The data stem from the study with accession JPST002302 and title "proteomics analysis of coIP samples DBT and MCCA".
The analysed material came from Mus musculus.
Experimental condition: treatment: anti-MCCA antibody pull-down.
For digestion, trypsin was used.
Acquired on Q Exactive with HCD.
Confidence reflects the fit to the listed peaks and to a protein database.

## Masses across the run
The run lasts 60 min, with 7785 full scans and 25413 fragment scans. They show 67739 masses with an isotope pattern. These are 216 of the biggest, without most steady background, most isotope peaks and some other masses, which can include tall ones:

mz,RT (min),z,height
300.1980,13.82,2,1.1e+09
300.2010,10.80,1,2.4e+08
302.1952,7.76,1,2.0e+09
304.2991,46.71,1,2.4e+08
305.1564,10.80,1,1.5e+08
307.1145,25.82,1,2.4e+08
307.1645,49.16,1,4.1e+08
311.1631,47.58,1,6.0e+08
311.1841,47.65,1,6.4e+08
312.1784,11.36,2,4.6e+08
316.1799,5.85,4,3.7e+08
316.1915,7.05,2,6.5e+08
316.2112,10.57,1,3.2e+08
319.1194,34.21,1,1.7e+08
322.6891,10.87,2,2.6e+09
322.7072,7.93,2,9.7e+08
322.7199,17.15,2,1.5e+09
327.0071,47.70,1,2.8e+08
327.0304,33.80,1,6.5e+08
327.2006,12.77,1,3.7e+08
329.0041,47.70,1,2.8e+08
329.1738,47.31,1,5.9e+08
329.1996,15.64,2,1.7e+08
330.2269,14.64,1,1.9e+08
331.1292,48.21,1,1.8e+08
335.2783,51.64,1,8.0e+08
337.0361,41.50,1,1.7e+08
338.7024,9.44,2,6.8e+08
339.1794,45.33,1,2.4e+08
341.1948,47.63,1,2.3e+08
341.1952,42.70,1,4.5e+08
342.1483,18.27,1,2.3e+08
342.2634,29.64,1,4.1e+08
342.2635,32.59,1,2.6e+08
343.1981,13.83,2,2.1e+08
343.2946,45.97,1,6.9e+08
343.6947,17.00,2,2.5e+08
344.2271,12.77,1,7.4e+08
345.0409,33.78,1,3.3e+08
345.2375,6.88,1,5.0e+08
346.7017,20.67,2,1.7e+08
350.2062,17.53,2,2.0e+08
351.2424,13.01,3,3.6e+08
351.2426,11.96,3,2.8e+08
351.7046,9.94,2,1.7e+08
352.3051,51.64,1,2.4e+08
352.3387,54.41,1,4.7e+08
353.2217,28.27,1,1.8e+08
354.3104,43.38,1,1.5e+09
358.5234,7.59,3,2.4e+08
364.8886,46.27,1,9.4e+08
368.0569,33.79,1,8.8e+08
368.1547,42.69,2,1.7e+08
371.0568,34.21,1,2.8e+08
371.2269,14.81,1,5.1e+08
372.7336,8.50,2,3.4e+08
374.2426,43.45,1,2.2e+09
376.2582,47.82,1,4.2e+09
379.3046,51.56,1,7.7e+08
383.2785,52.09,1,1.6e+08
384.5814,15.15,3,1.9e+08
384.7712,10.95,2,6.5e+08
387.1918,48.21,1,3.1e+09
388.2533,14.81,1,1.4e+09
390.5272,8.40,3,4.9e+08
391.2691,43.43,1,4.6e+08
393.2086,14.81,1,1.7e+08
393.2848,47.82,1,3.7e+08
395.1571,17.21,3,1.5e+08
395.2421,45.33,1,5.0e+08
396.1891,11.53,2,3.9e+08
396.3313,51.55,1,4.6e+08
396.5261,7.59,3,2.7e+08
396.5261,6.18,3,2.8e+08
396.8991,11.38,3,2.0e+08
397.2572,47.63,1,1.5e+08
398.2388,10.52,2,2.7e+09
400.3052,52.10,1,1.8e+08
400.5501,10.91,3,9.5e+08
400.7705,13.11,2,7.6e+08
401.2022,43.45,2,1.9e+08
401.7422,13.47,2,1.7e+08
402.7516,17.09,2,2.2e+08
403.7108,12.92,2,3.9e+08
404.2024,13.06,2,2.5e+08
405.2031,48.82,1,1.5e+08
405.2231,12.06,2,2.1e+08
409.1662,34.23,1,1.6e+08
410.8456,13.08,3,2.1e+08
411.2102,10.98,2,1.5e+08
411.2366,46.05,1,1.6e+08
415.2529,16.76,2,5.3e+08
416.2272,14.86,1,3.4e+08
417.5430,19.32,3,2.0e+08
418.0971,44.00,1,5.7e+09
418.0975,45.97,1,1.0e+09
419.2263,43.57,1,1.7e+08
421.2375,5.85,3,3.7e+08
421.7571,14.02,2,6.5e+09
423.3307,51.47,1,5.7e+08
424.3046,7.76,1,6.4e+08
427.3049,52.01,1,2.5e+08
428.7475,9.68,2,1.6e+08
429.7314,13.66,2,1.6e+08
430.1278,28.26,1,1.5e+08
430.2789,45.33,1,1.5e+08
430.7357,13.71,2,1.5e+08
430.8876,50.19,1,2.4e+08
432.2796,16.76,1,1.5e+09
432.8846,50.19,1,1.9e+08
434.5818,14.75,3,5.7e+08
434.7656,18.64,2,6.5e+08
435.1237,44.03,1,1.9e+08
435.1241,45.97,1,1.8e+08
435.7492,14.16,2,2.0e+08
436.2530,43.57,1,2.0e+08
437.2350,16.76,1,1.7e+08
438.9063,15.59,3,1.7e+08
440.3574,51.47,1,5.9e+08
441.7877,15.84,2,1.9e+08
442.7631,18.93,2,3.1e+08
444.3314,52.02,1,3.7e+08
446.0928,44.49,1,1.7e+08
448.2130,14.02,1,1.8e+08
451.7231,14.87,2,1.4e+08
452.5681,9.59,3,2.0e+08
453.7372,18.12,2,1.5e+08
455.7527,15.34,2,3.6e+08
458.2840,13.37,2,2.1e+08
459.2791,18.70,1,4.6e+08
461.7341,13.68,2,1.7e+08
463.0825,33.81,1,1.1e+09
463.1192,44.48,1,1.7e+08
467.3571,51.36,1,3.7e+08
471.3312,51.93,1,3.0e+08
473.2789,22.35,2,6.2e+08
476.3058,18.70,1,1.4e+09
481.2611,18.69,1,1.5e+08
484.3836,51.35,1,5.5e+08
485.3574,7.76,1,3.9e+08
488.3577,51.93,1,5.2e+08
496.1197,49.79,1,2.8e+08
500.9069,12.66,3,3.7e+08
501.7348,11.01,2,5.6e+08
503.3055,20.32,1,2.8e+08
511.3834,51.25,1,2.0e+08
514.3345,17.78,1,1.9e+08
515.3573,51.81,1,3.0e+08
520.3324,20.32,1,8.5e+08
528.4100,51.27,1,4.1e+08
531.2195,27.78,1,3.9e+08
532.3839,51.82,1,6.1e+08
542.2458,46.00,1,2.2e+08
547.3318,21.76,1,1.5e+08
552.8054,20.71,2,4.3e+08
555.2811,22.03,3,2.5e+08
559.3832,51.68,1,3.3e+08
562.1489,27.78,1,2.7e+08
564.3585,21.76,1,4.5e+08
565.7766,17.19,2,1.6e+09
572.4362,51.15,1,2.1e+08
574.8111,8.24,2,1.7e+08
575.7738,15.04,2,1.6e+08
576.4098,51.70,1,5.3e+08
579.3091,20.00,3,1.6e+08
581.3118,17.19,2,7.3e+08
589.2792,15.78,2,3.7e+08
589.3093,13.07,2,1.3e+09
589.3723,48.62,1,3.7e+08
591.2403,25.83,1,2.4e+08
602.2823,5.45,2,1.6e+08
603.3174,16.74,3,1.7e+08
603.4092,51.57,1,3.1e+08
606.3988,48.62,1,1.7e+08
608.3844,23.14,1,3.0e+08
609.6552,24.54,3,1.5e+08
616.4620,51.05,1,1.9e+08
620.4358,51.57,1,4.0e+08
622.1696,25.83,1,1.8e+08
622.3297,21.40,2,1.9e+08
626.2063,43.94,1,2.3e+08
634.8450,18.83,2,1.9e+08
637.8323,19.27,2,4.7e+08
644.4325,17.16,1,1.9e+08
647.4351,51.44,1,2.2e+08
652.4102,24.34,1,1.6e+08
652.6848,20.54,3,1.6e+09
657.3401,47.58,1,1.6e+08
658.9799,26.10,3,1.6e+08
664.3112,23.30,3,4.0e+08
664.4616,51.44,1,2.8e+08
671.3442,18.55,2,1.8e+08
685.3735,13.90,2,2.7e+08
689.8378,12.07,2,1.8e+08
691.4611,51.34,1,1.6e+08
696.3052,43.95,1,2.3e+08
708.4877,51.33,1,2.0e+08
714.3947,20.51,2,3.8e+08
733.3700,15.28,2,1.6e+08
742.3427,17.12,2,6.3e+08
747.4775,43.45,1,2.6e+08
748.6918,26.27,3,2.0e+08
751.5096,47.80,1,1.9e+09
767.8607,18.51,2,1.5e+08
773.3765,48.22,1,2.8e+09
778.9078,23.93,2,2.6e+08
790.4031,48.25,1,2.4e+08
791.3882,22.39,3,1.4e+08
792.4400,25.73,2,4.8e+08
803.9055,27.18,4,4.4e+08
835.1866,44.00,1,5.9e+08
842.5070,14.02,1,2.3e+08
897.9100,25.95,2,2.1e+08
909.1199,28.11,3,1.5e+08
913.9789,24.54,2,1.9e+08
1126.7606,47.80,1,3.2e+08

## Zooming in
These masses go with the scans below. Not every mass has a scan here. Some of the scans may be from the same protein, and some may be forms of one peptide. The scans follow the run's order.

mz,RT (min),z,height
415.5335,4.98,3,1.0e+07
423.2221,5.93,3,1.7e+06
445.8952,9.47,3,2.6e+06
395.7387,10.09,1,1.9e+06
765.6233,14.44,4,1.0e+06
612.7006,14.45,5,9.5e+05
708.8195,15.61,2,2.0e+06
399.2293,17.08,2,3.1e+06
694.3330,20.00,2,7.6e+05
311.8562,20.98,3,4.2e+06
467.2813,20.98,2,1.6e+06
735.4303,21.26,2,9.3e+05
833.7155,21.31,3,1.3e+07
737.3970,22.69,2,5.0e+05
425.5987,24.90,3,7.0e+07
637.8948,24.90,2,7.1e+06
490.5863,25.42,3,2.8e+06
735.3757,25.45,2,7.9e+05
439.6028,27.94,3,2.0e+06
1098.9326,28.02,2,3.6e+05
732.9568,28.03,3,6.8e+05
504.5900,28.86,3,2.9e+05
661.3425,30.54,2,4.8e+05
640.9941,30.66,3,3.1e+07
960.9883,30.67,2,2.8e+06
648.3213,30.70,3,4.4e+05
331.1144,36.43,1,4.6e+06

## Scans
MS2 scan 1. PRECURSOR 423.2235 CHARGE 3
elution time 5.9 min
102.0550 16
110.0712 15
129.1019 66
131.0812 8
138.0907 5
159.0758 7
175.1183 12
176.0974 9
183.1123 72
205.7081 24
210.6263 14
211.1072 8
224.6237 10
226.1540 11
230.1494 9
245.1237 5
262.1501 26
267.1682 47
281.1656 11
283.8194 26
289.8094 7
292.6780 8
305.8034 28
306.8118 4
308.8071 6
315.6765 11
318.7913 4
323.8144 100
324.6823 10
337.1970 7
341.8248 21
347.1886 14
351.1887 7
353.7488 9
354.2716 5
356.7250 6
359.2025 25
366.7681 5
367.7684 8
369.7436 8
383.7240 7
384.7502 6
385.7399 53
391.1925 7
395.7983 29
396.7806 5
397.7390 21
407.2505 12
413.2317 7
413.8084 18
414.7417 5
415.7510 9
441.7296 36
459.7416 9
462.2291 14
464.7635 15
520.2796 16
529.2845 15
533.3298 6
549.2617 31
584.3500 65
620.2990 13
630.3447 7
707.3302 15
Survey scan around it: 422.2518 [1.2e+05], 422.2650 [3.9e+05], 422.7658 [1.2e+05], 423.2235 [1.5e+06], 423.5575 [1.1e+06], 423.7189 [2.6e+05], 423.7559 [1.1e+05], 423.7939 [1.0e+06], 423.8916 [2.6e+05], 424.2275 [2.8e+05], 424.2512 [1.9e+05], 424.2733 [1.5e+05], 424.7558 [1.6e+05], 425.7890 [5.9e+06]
Peak labels: y1 +R at 175.1183, y2 +S at 262.1501, y3 +E at 391.1925, y4 +A at 462.2291, y5 +S at 549.2617, y6 +A at 620.2990, y7 +S at 707.3302, b3 +HRG at 351.1887, b3^2 at 176.0974, b4^2 +P at 224.6237, b5^2 +L at 281.1656, b6^2 +S at 324.6823, y2-NH3 at 245.1237, b6-H2O at 630.3447, b6-H2O^2 at 315.6765, imm. E at 102.0550, imm. H at 110.0712
Suggested sequence: HRGPLSASAESR
P(correct): 0.90
Alternative assignments: n/a

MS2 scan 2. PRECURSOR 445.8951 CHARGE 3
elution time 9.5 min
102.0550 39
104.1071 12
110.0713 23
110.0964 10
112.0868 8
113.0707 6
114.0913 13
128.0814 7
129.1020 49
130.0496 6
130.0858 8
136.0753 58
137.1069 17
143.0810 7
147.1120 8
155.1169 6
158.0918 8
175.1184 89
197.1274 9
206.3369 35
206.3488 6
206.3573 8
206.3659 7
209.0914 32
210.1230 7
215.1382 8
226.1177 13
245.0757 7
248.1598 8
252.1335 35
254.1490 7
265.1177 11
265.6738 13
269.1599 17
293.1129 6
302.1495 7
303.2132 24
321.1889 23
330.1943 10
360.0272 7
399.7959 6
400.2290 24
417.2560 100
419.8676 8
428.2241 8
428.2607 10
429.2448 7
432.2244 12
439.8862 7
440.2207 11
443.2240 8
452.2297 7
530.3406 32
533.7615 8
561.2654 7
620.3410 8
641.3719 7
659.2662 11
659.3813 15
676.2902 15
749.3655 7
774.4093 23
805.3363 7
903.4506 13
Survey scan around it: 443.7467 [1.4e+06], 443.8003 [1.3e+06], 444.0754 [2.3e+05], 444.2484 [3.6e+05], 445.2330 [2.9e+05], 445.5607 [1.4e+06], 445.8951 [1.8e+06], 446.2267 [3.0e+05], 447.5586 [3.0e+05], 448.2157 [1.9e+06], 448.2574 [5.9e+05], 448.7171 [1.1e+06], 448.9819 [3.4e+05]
Peak labels: y1 +K at 147.1120, y2 +R at 303.2132, y4 +GG at 417.2560, y5 +I at 530.3406, y5^2 at 265.6738, y7 +ED at 774.4093, y8 +E at 903.4506, y8^2 at 452.2297, y1-H2O at 129.1020, y1-NH3 at 130.0858, y4-NH3 at 400.2290, y8-H2O^2 at 443.2240, precursor-H2O^3 at 439.8862, precursor-NH3^3 at 440.2207, imm. E at 102.0550, imm. R-NH3 at 112.0868
Suggested sequence: WVFEEDIGGRK
P(correct): 0.70
Alternative assignments: WVFEDEIGGRK (confidence 0.30)
The order of two neighbouring residues is in doubt.

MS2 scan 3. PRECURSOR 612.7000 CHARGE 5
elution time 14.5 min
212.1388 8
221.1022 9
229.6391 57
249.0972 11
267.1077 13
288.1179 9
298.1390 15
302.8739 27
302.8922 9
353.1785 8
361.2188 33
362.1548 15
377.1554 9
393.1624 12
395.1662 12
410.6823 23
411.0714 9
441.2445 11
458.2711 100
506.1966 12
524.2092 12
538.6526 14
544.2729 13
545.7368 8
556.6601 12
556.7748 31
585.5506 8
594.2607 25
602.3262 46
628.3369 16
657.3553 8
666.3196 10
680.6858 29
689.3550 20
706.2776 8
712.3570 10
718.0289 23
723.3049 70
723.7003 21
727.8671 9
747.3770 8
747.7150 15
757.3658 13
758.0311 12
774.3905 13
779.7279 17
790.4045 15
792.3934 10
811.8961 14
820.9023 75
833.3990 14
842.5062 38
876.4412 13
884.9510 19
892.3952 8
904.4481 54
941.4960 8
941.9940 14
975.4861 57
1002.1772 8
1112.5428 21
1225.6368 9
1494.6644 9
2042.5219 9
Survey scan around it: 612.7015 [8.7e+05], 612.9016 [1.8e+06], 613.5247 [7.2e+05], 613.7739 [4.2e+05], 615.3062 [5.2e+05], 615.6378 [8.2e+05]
Peak labels: y3 +SVR at 361.2188, y4 +P at 458.2711, y4^2 at 229.6391, y6 +GS at 602.3262, y7 +S at 689.3550, y8 +T at 790.4045, y9 +N at 904.4481, y10 +A at 975.4861, y11 +H at 1112.5428, y11^2 at 556.7748, y12 +L at 1225.6368, y15^2 +TGA at 727.8671, y16^2 +E at 792.3934, y17^2 +G at 820.9023, y18^2 +K at 884.9510, y19^2 +L at 941.4960, y21^3 +SA at 680.6858, y22^3 +E at 723.7003, y23^3 +A at 747.3770, y24^3 +P at 779.7279, b5 at 594.2607, b6 +E at 723.3049, b6^2 at 362.1548, b7^2 +P at 410.6823, b22^3 at 757.3658, y4-NH3 at 441.2445, y17-H2O^2 at 811.8961, y18-NH3^2 at 876.4412, b6-NH3 at 706.2776, internal EH-H2O at 249.0972, internal EH at 267.1077, internal AES at 288.1179, internal EPA at 298.1390, internal QEH-H2O at 377.1554, internal QEH at 395.1662, internal EHQE at 524.2092, y23^3 isotope at 747.7150, y19^2 isotope at 941.9940
Suggested sequence: AQEHQEPAESALKGETGALHANTSGSPSVR
P(correct): 0.99
Alternative assignments: n/a

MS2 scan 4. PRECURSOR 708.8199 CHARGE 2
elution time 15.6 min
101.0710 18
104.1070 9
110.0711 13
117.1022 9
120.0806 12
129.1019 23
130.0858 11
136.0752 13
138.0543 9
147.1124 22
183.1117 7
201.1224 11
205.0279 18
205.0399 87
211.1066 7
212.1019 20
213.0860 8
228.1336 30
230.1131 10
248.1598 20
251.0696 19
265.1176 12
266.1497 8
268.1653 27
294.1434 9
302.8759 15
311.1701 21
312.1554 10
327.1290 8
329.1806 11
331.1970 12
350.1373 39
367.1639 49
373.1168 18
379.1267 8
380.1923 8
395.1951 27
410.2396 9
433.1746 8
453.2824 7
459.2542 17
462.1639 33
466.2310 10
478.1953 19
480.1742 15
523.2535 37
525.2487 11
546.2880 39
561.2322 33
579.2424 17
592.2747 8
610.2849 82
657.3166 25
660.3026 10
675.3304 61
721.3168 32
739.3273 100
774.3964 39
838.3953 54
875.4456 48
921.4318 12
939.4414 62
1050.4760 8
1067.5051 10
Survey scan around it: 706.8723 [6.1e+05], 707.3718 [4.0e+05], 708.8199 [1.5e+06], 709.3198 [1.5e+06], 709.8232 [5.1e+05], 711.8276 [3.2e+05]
Peak labels: y1 +K at 147.1124, y2 +T at 248.1598, y3 +M[Oxidation] at 395.1951, y4 +A at 466.2310, y5 +G at 523.2535, y6 +S at 610.2849, y7 +E at 739.3273, y8 +V at 838.3953, y9 +T at 939.4414, y10 +Q at 1067.5051, b2 +VC[Trioxidation] at 251.0696, b3 +V at 350.1373, b4 +Q at 478.1953, b5 +T at 579.2424, y1-H2O at 129.1019, y1-NH3 at 130.0858, y3-CH4SO at 331.1970, y5-CH4SO at 459.2542, y6-CH4SO at 546.2880, y6-H2O at 592.2747, y7-CH4SO at 675.3304, y7-H2O at 721.3168, y8-CH4SO at 774.3964, y9-CH4SO at 875.4456, y9-H2O at 921.4318, y10-NH3 at 1050.4760, y10-H2O^2 at 525.2487, b5-H2O at 561.2322, b6-H2O at 660.3026, internal TV-H2O at 183.1117, internal TV at 201.1224, internal QT-H2O at 212.1019, internal VQ at 228.1336, internal QT at 230.1131, internal VQT-H2O at 311.1701, internal VQT at 329.1806, internal C[Trioxidation]VQ at 379.1267, internal C[Trioxidation]VQT at 480.1742, imm. Q at 101.0710
Suggested sequence: VC[Trioxidation]VQTVESGAM[Oxidation]TK
P(correct): 0.90
Alternative assignments: n/a

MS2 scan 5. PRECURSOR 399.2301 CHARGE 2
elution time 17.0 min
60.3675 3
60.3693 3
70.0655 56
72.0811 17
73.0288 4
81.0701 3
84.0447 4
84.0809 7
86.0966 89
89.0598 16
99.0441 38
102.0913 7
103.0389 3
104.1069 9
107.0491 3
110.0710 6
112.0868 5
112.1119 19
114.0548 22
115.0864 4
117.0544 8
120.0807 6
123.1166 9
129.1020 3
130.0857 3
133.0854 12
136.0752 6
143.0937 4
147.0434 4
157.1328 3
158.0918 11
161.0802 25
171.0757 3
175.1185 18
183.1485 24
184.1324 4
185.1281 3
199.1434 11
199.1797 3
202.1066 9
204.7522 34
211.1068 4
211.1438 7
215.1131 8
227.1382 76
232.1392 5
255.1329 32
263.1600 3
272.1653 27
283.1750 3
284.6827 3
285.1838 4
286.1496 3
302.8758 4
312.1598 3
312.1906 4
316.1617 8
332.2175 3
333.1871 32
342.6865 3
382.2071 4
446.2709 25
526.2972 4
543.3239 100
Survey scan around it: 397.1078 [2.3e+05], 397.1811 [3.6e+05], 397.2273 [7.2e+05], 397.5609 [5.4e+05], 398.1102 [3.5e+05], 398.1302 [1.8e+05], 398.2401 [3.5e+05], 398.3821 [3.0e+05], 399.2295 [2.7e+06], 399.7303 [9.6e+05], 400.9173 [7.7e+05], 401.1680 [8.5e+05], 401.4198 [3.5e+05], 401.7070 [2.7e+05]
Peak labels: y1 +R at 175.1185, y2 +G at 232.1392, y3 +T at 333.1871, y4 +I at 446.2709, y5 +P at 543.3239, y5^2 at 272.1653, b2 +[Delta:H(2)C(2)]-LD at 255.1329, y1-NH3 at 158.0918, y2-NH3 at 215.1131, y3-NH3 at 316.1617, y5-NH3 at 526.2972, y5-H2O^2 at 263.1600, a1 at 112.1119, a2 at 227.1382, internal PI-CO at 183.1485, internal PI at 211.1438, internal PIT at 312.1906, imm. P at 70.0655, imm. L/I at 86.0966, imm. R-NH3 at 112.0868
Suggested sequence: [Delta:H(2)C(2)]-LDPITGR
P(correct): 0.85
Alternative assignments: n/a

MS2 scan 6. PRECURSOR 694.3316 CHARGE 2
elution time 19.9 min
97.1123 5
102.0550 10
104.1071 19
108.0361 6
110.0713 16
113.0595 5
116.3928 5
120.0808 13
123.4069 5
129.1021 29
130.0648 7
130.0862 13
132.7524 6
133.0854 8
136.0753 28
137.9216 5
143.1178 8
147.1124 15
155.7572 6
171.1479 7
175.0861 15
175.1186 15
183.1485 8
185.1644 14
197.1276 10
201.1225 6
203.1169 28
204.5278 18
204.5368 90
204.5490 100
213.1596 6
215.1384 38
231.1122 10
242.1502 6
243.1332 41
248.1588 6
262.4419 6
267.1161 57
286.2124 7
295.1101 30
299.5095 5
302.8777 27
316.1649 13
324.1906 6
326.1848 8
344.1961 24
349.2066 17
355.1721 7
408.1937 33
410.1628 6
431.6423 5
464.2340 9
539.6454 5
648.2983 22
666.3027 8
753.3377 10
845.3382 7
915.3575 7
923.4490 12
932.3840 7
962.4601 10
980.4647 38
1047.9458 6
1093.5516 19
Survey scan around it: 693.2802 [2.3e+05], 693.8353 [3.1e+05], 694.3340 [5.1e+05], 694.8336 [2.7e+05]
Peak labels: y1 +K at 147.1124, y2 +T at 248.1588, y3 +T at 349.2066, y4 +D at 464.2340, y5 +W[Oxidation] at 666.3027, y6 +S at 753.3377, y8 +GL at 923.4490, y9 +G at 980.4647, y10 +I at 1093.5516, b2 +M[Oxidation]F at 295.1101, b3 +I at 408.1937, y1-H2O at 129.1021, y1-NH3 at 130.0862, y5-H2O at 648.2983, y9-H2O at 962.4601, b2-CH4SO at 231.1122, b3-CH4SO at 344.1961, a2 at 267.1161, imm. F at 120.0808
Suggested sequence: M[Oxidation]FIGGLSW[Oxidation]DTTK
P(correct): 0.90
Alternative assignments: n/a

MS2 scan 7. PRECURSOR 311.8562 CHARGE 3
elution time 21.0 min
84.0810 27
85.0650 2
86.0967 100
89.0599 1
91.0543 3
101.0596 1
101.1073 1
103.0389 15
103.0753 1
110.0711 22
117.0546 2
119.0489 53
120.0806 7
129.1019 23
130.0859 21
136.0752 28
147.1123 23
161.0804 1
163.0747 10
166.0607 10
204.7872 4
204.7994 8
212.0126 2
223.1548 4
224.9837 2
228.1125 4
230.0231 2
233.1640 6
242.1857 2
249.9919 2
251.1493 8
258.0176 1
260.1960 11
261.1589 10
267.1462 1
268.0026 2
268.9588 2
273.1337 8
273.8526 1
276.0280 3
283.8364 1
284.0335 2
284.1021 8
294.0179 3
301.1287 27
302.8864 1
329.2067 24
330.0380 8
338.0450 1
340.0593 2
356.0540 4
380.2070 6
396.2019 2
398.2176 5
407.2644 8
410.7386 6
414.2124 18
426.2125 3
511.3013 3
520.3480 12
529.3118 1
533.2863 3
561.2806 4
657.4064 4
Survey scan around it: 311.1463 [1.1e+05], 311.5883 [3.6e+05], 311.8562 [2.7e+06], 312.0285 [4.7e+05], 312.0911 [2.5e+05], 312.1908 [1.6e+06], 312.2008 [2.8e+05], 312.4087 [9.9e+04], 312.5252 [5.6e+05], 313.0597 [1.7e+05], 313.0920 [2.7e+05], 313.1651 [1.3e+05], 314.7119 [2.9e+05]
Peak labels: y1 +K at 147.1123, y2 +L at 260.1960, y3 +F at 407.2644, y4 +L at 520.3480, y5 +H at 657.4064, y5^2 at 329.2067, y6^2 +Y at 410.7386, b3 +LYH at 414.2124, y1-H2O at 129.1019, y1-NH3 at 130.0859, y2-H2O at 242.1857, b3-H2O at 396.2019, internal HL-CO at 223.1548, internal LF-CO at 233.1640, internal HL at 251.1493, internal LF at 261.1589, internal YH-CO at 273.1337, internal YH at 301.1287, internal HLF at 398.2176, internal HLFL at 511.3013, internal YHLF at 561.2806, imm. K-NH3 at 84.0810, imm. L/I at 86.0967, imm. K at 101.1073, imm. H at 110.0711, imm. F at 120.0806, imm. Y at 136.0752
Suggested sequence: LYHLFLK
P(correct): 0.99
Alternative assignments: n/a

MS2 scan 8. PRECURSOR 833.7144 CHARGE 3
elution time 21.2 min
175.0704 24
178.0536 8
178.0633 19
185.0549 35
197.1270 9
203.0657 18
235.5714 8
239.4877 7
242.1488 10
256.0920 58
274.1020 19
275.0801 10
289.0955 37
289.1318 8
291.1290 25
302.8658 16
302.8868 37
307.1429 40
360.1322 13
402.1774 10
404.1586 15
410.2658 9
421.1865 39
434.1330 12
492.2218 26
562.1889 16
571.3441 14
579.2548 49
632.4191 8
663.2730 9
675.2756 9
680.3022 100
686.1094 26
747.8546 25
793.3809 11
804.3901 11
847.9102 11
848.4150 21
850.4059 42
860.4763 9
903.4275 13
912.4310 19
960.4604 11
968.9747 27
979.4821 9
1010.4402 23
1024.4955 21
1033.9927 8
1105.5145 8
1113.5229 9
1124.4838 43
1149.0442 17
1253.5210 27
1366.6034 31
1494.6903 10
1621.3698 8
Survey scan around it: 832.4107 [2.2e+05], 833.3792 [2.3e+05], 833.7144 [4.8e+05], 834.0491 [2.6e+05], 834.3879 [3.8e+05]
Peak labels: -
Suggested sequence: no peptide assigned

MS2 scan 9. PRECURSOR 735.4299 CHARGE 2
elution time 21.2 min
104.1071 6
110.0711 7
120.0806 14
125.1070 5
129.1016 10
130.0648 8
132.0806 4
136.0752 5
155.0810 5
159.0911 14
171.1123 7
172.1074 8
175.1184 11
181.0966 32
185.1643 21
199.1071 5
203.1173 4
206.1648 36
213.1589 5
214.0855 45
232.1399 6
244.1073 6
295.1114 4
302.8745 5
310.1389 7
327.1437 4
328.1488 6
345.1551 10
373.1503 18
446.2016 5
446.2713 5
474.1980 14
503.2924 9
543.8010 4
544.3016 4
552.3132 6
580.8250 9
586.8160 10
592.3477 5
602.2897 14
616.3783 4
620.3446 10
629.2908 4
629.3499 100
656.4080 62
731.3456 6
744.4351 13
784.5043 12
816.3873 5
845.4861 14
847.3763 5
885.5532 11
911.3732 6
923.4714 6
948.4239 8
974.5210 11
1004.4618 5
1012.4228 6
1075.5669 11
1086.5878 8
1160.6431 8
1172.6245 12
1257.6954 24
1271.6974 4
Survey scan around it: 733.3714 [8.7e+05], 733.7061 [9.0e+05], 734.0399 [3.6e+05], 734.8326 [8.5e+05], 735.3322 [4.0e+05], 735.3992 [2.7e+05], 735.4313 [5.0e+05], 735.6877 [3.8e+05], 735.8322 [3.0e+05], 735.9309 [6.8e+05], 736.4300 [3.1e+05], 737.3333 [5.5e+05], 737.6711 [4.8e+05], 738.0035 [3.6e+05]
Peak labels: y1 +R at 175.1184, y2 +G at 232.1399, y4 +TI at 446.2713, y6 +PI at 656.4080, y7 +K at 784.5043, y8 +T at 885.5532, y9^2 +W[Dioxidation] at 552.3132, y10 +G at 1160.6431, y10^2 at 580.8250, y11 +P at 1257.6954, y11^2 at 629.3499, b2 +LV at 213.1589, y9-NH3 at 1086.5878, y9-NH3^2 at 543.8010, y11-H2O^2 at 620.3446, a2 at 185.1643, internal PG at 155.0810, internal IG at 171.1123, internal PGW[Dioxidation] at 373.1503, internal PGW[Dioxidation]T at 474.1980, internal PGW[Dioxidation]TK at 602.2897, imm. W at 159.0911, y9-NH3^2 isotope at 544.3016
Suggested sequence: LVPGW[Dioxidation]TKPITIGR
P(correct): 0.90
Alternative assignments: n/a

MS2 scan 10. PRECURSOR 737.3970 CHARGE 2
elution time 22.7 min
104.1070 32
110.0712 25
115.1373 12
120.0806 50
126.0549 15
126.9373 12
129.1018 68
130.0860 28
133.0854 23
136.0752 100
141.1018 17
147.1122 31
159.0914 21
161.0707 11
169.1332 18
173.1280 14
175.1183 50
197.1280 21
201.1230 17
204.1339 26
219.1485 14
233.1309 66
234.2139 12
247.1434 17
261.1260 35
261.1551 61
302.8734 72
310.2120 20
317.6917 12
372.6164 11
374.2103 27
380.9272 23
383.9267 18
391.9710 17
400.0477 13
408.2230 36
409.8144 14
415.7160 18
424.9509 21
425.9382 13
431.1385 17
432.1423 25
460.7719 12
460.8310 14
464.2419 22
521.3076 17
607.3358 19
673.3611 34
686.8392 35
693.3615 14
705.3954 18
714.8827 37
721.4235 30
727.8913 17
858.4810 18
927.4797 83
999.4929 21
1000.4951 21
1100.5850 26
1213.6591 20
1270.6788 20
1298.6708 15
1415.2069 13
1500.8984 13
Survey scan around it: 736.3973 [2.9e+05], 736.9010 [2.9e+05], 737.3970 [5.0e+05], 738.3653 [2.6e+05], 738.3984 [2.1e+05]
Peak labels: y1 +K at 147.1122, y2 +G at 204.1339, y3 +G at 261.1551, y4 +F at 408.2230, y5 +L at 521.3076, y7 +SL at 721.4235, y8 +H at 858.4810, y10 +NQ at 1100.5850, y11^2 +L at 607.3358, b2 +M[Oxidation]L at 261.1260, b3 +L at 374.2103, y1-H2O at 129.1018, y1-NH3 at 130.0860, b2-CH4SO at 197.1280, b3-CH4SO at 310.2120, a2 at 233.1309, precursor-CH4SO^2 at 705.3954, imm. H at 110.0712, imm. F at 120.0806
Suggested sequence: M[Oxidation]LLNQHSLLFGGK
P(correct): 0.99
Alternative assignments: n/a

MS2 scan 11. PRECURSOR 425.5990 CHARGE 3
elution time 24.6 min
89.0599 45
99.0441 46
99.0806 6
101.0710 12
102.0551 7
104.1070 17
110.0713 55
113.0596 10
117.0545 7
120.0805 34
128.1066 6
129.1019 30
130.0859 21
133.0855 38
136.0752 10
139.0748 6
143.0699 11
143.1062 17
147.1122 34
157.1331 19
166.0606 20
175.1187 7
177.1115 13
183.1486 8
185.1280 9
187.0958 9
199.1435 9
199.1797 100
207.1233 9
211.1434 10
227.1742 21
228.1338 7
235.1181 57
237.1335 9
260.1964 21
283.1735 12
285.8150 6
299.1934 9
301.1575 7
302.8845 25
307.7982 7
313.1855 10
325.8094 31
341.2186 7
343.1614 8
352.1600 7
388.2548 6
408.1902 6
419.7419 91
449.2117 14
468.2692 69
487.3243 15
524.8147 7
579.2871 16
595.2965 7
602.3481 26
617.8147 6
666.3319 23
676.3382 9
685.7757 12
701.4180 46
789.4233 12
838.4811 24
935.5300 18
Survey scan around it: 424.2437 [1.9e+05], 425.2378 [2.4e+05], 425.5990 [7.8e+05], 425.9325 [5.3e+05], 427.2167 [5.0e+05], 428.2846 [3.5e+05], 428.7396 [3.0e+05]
Peak labels: y1 +K at 147.1122, y2 +L at 260.1964, y3 +Q at 388.2548, y4 +V at 487.3243, y5 +D at 602.3481, y6 +V at 701.4180, y7 +H at 838.4811, y7^2 at 419.7419, y8 +P at 935.5300, y8^2 at 468.2692, y9^2 +L at 524.8147, b2 +LI at 227.1742, y1-H2O at 129.1019, y1-NH3 at 130.0859, a2 at 199.1797, internal LP-CO at 183.1486, internal PH-CO at 207.1233, internal LP at 211.1434, internal VQ at 228.1338, internal PH at 235.1181, internal HV at 237.1335, internal VQL at 341.2186, internal DVQ at 343.1614, internal HVD at 352.1600, internal PHVD at 449.2117, internal PHVDVQ at 676.3382, imm. Q at 101.0710, imm. H at 110.0713
Suggested sequence: LILPHVDVQLK
P(correct): 0.99
Alternative assignments: n/a

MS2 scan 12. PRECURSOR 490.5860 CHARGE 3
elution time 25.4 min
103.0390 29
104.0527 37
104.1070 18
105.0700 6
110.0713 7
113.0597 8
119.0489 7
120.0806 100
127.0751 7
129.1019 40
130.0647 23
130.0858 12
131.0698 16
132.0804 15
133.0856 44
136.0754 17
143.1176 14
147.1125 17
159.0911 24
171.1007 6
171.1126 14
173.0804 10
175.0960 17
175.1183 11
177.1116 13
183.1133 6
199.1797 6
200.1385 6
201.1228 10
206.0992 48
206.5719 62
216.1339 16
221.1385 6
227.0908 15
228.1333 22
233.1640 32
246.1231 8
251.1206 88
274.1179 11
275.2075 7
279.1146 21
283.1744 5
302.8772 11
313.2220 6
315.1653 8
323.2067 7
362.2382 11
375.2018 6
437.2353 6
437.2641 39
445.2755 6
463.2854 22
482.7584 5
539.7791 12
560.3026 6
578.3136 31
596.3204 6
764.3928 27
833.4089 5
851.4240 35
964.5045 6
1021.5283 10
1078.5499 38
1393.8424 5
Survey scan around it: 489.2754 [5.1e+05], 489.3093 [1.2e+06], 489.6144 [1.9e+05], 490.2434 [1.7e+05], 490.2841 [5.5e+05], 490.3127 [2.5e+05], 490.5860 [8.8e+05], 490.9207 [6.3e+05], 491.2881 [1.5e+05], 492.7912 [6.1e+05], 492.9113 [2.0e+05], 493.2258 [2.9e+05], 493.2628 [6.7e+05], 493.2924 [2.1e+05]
Peak labels: y1 +K at 147.1125, y2 +K at 275.2075, y3 +S at 362.2382, y4 +T at 463.2854, y5 +D at 578.3136, y6 +W at 764.3928, y7 +S at 851.4240, y8 +L at 964.5045, y8^2 at 482.7584, y9 +G at 1021.5283, y10 +G at 1078.5499, y10^2 at 539.7791, y11^2 +I at 596.3204, b2 +MF at 279.1146, y1-H2O at 129.1019, y1-NH3 at 130.0858, y4-H2O at 445.2755, y5-H2O at 560.3026, y7-H2O at 833.4089, a2 at 251.1206, internal IG-CO at 143.1176, internal IG at 171.1126, internal LS-H2O at 183.1133, internal LS at 201.1228, internal SK at 216.1339, internal IGG at 228.1333, internal SW-CO at 246.1231, internal SW at 274.1179, internal GGLS at 315.1653, internal FIGG at 375.2018, imm. M at 104.0527, imm. F at 120.0806, imm. W at 159.0911
Suggested sequence: MFIGGLSWDTSKK
P(correct): 0.99
Alternative assignments: n/a

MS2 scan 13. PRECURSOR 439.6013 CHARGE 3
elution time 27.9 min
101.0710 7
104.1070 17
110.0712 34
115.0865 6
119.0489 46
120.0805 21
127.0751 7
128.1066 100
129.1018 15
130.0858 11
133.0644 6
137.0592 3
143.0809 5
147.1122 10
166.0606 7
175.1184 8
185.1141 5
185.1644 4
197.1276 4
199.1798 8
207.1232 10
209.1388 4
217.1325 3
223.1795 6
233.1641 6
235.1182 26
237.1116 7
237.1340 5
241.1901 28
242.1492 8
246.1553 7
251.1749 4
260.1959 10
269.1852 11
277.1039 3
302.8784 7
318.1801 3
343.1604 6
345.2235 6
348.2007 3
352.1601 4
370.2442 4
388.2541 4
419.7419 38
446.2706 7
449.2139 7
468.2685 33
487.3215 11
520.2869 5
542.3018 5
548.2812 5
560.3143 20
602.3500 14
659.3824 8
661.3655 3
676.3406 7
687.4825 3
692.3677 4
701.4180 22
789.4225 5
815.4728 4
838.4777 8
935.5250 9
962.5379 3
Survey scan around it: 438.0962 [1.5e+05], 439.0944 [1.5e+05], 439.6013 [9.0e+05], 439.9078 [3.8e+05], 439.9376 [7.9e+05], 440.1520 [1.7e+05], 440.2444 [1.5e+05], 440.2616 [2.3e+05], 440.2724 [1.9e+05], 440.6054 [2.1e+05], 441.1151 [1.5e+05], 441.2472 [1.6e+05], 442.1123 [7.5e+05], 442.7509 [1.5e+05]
Compared with scan 11, the neutral mass is about 42.01 Da heavier. Shared peaks include scan 11's y3, y4, y5, y6, y7, y7^2, y8 and y8^2. Shifted by that mass: scan 11's b2 to 269.1852.
Peak labels: y1 +K at 147.1122, y2 +L at 260.1959, y3 +Q at 388.2541, y4 +V at 487.3215, y5 +D at 602.3500, y6 +V at 701.4180, y7 +H at 838.4777, y7^2 at 419.7419, y8 +P at 935.5250, y8^2 at 468.2685, b2 +[Acetyl]-LI at 269.1852, y1-H2O at 129.1018, y1-NH3 at 130.0858, y3-H2O at 370.2442, b2-H2O at 251.1749, a1 at 128.1066, a2 at 241.1901, internal PH-CO at 207.1232, internal HV-CO at 209.1388, internal PH at 235.1182, internal HV at 237.1340, internal QL at 242.1492, internal DVQ at 343.1604, internal LPH at 348.2007, internal HVD at 352.1601, internal PHVD at 449.2139, internal PHVDV at 548.2812, internal PHVDVQ at 676.3406, imm. Q at 101.0710, imm. H at 110.0712
Suggested sequence: [Acetyl]-LILPHVDVQLK
P(correct): 0.85
Alternative assignments: n/a

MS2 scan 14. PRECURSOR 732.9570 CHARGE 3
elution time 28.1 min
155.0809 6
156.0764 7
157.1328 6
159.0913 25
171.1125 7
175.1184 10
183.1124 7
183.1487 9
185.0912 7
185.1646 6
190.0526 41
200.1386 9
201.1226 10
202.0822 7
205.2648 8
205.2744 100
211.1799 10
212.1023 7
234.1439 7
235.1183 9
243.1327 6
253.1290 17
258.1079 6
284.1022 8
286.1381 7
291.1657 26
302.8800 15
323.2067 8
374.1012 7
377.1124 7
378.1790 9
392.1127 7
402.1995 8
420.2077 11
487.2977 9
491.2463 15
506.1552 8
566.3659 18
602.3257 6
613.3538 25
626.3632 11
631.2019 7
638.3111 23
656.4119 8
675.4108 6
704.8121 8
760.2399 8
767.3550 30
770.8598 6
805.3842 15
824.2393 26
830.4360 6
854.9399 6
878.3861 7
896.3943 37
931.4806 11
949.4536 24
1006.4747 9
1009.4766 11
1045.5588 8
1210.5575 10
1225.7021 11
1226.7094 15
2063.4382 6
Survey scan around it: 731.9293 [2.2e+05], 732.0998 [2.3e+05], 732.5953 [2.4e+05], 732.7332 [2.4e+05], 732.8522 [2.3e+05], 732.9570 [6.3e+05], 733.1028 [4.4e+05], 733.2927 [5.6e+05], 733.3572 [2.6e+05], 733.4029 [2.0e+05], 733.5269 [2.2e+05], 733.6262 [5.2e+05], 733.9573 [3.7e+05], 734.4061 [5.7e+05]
Peak labels: y2 +SK at 234.1439, y3 +G at 291.1657, y4 +E at 420.2077, y5 +A at 491.2463, y6 +F at 638.3111, y7 +E at 767.3550, y8 +E at 896.3943, y9 +I at 1009.4766, y11 +SN at 1210.5575, b1 +[Acetyl]-M[Oxidation] at 190.0526, b6 at 824.2393, y4-H2O at 402.1995, y8-H2O at 878.3861, b5-CH4SO at 631.2019, b6-CH4SO at 760.2399, internal AEG at 258.1079, internal EDM[Oxidation]-H2O at 374.1012, internal DM[Oxidation]N at 377.1124, internal EDM[Oxidation] at 392.1127, internal EDM[Oxidation]N at 506.1552
Suggested sequence: [Acetyl]-M[Oxidation]EDM[Oxidation]NEYSNIEEFAEGSK
P(correct): 0.99
Alternative assignments: n/a

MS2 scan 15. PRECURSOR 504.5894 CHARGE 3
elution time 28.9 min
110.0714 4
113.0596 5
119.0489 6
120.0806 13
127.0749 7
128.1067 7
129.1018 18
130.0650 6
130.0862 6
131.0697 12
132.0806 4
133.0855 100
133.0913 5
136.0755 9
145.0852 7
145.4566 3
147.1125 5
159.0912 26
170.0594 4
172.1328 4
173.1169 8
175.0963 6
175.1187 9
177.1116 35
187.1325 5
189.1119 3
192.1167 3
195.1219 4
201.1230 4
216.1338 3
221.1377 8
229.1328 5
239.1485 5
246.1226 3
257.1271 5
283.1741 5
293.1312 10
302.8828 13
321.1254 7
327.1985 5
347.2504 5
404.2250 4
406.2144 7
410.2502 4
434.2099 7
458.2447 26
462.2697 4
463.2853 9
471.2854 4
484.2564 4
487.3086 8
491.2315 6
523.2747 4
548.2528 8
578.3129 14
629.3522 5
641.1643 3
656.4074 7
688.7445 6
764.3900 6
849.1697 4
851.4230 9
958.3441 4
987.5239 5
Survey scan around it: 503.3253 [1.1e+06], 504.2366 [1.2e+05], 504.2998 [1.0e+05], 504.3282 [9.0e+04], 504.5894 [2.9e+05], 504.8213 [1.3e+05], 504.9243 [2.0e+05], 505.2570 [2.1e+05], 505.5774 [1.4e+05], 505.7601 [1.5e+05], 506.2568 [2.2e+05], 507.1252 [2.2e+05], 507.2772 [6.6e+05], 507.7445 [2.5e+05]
Against scan 12, the neutral mass is about 42.01 Da heavier. Shared peaks include scan 12's y1, y4, y5, y6 and y7. Shifted by that mass: scan 12's b2 to 321.1254.
Peak labels: y1 +K at 147.1125, y4 +TSK at 463.2853, y5 +D at 578.3129, y6 +W at 764.3900, y7 +S at 851.4230, b2 +[Delta:H(2)C(2)]-M[Oxidation]F at 321.1254, b3 +I at 434.2099, b4 +G at 491.2315, b5 +G at 548.2528, y1-H2O at 129.1018, y1-NH3 at 130.0862, b2-CH4SO at 257.1271, b5-CH4SO at 484.2564, a2 at 293.1312, a3 at 406.2144, imm. F at 120.0806, imm. W at 159.0912
Suggested sequence: [Delta:H(2)C(2)]-M[Oxidation]FIGGLSWDTSKK
P(correct): 0.90
Alternative assignments: n/a

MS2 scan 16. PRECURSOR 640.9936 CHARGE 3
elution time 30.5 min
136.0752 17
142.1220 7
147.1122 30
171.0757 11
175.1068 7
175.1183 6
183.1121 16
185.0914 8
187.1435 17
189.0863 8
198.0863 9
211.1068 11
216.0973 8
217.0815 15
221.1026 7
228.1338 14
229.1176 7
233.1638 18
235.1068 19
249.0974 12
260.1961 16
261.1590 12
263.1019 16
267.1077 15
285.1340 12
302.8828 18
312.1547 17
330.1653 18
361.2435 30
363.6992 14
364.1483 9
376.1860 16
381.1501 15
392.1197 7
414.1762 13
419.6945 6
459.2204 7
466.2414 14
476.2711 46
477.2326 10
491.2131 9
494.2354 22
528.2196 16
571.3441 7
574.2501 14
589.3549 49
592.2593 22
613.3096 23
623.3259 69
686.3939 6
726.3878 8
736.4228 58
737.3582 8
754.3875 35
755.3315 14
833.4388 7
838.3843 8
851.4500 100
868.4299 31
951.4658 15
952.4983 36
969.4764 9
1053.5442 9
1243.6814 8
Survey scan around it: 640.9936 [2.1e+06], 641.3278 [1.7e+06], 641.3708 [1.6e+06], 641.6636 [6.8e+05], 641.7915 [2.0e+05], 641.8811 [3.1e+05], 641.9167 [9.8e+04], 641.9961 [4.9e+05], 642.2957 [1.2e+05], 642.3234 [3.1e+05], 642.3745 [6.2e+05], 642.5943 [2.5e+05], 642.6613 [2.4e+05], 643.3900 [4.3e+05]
Peak labels: y1 +K at 147.1122, y2 +I at 260.1961, y3 +T at 361.2435, y4 +D at 476.2711, y5 +L at 589.3549, y6 +F at 736.4228, y7 +D at 851.4500, y8 +T at 952.4983, y9 +T at 1053.5442, b2 +LN at 228.1338, b4 +EH at 494.2354, b6 +FL at 754.3875, b7 +N at 868.4299, b8 +T at 969.4764, y5-H2O at 571.3441, y7-H2O at 833.4388, b2-NH3 at 211.1068, b6-NH3 at 737.3582, b8-H2O at 951.4658, a4 at 466.2414, a6 at 726.3878, internal TD-CO at 189.0863, internal NT-H2O at 198.0863, internal NT at 216.0973, internal TD at 217.0815, internal LD at 229.1176, internal FL-CO at 233.1638, internal DF-CO at 235.1068, internal EH-H2O at 249.0974, internal FL at 261.1590, internal DF at 263.1019, internal EH at 267.1077, internal HF at 285.1340, internal LDT-H2O at 312.1547, internal LDT at 330.1653, internal TDF at 364.1483, internal DFL at 376.1860, internal NEH at 381.1501, internal EHF at 414.1762, internal TDFL at 477.2326, internal DFLD at 491.2131, internal NEHF at 528.2196
Suggested sequence: LNEHFLNTTDFLDTIK
P(correct): 0.99
Alternative assignments: n/a

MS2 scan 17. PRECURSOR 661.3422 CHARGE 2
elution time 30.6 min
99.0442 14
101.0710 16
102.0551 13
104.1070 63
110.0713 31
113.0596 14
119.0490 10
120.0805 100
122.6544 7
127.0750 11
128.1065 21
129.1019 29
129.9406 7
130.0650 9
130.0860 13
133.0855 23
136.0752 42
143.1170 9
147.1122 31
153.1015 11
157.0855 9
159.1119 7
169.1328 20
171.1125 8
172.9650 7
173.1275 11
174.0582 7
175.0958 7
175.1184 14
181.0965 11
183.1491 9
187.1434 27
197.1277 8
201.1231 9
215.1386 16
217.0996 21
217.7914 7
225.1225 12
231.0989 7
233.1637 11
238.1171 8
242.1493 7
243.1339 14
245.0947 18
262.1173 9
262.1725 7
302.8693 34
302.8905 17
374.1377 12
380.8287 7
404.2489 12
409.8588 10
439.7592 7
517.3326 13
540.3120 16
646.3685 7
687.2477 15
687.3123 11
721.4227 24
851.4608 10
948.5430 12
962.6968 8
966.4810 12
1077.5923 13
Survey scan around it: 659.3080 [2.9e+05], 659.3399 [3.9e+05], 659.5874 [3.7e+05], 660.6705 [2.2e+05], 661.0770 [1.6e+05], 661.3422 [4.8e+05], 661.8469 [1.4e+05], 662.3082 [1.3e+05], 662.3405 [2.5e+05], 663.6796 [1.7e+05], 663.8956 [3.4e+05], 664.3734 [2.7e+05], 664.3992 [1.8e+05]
Peak labels: y1 +K at 147.1122, y4 +GSL at 404.2489, y5 +L at 517.3326, y7 +GF at 721.4227, y9 +NL at 948.5430, y10 +E at 1077.5923, b1 +[Delta:H(2)C(2)]-M[Oxidation] at 174.0582, b2 +A at 245.0947, b3 +E at 374.1377, y1-H2O at 129.1019, y1-NH3 at 130.0860, b2-CH4SO at 181.0965, a2 at 217.0996, imm. E at 102.0551, imm. F at 120.0805
Suggested sequence: [Delta:H(2)C(2)]-M[Oxidation]AENLGFLGSLK
P(correct): 0.90
Alternative assignments: n/a

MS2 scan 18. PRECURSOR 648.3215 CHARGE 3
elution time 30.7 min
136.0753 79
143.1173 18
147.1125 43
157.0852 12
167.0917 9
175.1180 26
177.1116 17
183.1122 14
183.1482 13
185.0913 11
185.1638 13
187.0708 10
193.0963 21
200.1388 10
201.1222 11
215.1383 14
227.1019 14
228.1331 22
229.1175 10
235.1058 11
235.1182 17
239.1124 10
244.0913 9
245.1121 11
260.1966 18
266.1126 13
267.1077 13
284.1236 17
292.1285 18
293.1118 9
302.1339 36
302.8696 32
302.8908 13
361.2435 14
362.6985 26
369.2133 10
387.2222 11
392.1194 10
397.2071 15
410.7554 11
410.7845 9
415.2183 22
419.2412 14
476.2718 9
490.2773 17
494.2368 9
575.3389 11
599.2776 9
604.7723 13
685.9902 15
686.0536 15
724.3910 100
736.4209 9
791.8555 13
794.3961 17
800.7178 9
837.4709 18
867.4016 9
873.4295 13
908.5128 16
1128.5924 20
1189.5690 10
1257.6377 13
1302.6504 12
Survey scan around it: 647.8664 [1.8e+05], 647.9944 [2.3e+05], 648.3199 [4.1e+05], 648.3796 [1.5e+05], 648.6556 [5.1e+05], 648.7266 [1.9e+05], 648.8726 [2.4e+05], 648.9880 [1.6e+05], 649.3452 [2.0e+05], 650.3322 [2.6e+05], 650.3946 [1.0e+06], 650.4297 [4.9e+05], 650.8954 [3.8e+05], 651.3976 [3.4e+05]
Against scan 16, this peptide measures about 21.98 Da heavier. Shared peaks include that scan's b2, b4, y1, y2, y3, y4 and y6. Moved by the same mass: that scan's y7 to 873.4295.
Peak labels: y1 +K at 147.1125, y2 +I at 260.1966, y3 +T at 361.2435, y4 +D at 476.2718, y6 +FL at 736.4209, y7 +D[Cation:Na] at 873.4295, y10 +NTT at 1189.5690, y11 +L at 1302.6504, b2 +LN at 228.1331, b4 +EH at 494.2368, b13^2 at 791.8555, a2 at 200.1388
Suggested sequence: LNEHFLNTTDFLDTIK, carrying a sodium ion in place of a proton (+21.982 Da) at an undetermined site
P(correct): 0.90
Alternative assignments: n/a

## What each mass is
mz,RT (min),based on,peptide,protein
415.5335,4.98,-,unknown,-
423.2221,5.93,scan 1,HRGPLSASAESR,Mrps9
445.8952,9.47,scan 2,WVFEEDIGGRK (uncertain),"Gpd1, if the peptide is right"
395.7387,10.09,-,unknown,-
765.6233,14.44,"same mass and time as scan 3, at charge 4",AQEHQEPAESALKGETGALHANTSGSPSVR,Coq3
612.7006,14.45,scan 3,AQEHQEPAESALKGETGALHANTSGSPSVR,Coq3
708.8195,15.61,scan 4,VC[Trioxidation]VQTVESGAM[Oxidation]TK,Idh2
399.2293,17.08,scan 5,[Delta:H(2)C(2)]-LDPITGR,Hnrnpd
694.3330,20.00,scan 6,M[Oxidation]FIGGLSW[Oxidation]DTTK,Hnrnpd
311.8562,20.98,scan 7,LYHLFLK,Suclg2
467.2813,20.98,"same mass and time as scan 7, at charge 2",LYHLFLK,Suclg2
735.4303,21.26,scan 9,LVPGW[Dioxidation]TKPITIGR,Idh2
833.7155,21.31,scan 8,unknown,-
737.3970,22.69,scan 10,M[Oxidation]LLNQHSLLFGGK,Pdk1
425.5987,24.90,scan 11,LILPHVDVQLK,Idh2
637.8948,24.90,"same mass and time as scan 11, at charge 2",LILPHVDVQLK,Idh2
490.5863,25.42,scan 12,MFIGGLSWDTSKK,Hnrnpdl
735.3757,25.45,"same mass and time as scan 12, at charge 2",MFIGGLSWDTSKK,Hnrnpdl
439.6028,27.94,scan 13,[Acetyl]-LILPHVDVQLK,Idh2
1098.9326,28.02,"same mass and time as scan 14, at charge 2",[Acetyl]-M[Oxidation]EDM[Oxidation]NEYSNIEEFAEGSK,Hnrnpdl
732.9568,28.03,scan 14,[Acetyl]-M[Oxidation]EDM[Oxidation]NEYSNIEEFAEGSK,Hnrnpdl
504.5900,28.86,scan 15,[Delta:H(2)C(2)]-M[Oxidation]FIGGLSWDTSKK,Hnrnpdl
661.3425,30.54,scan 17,[Delta:H(2)C(2)]-M[Oxidation]AENLGFLGSLK,Suclg2
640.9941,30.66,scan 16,LNEHFLNTTDFLDTIK,Idh2
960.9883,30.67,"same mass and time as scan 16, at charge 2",LNEHFLNTTDFLDTIK,Idh2
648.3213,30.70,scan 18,LNEHFLNTTDFLDTIK with a sodium ion in place of a proton (+21.982 Da) (unlocalised),Idh2
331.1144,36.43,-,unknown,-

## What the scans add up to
- Scans 4, 9, 11, 13, 16 and 18: 4 peptides of Isocitrate dehydrogenase [NADP], mitochondrial (Idh2, P54071). These scans cover residues 70-80, 160-172, 401-413 and 427-442 of its 452 residues.
- Scans 5 and 6: 2 peptides of Heterogeneous nuclear ribonucleoprotein D0 (Hnrnpd, Q60668). These scans cover residues 99-110 and 130-136 of its 355 residues.
- Scans 7 and 17: 2 peptides of Succinate--CoA ligase [GDP-forming] subunit beta, mitochondrial (Suclg2, Q9Z2I8). These scans cover residues 208-219 and 229-235 of its 433 residues.
- Scans 12, 14 and 15: 2 peptides of Heterogeneous nuclear ribonucleoprotein D-like (Hnrnpdl, Q9Z130). These scans cover residues 1-18 and 31-43 of its 301 residues.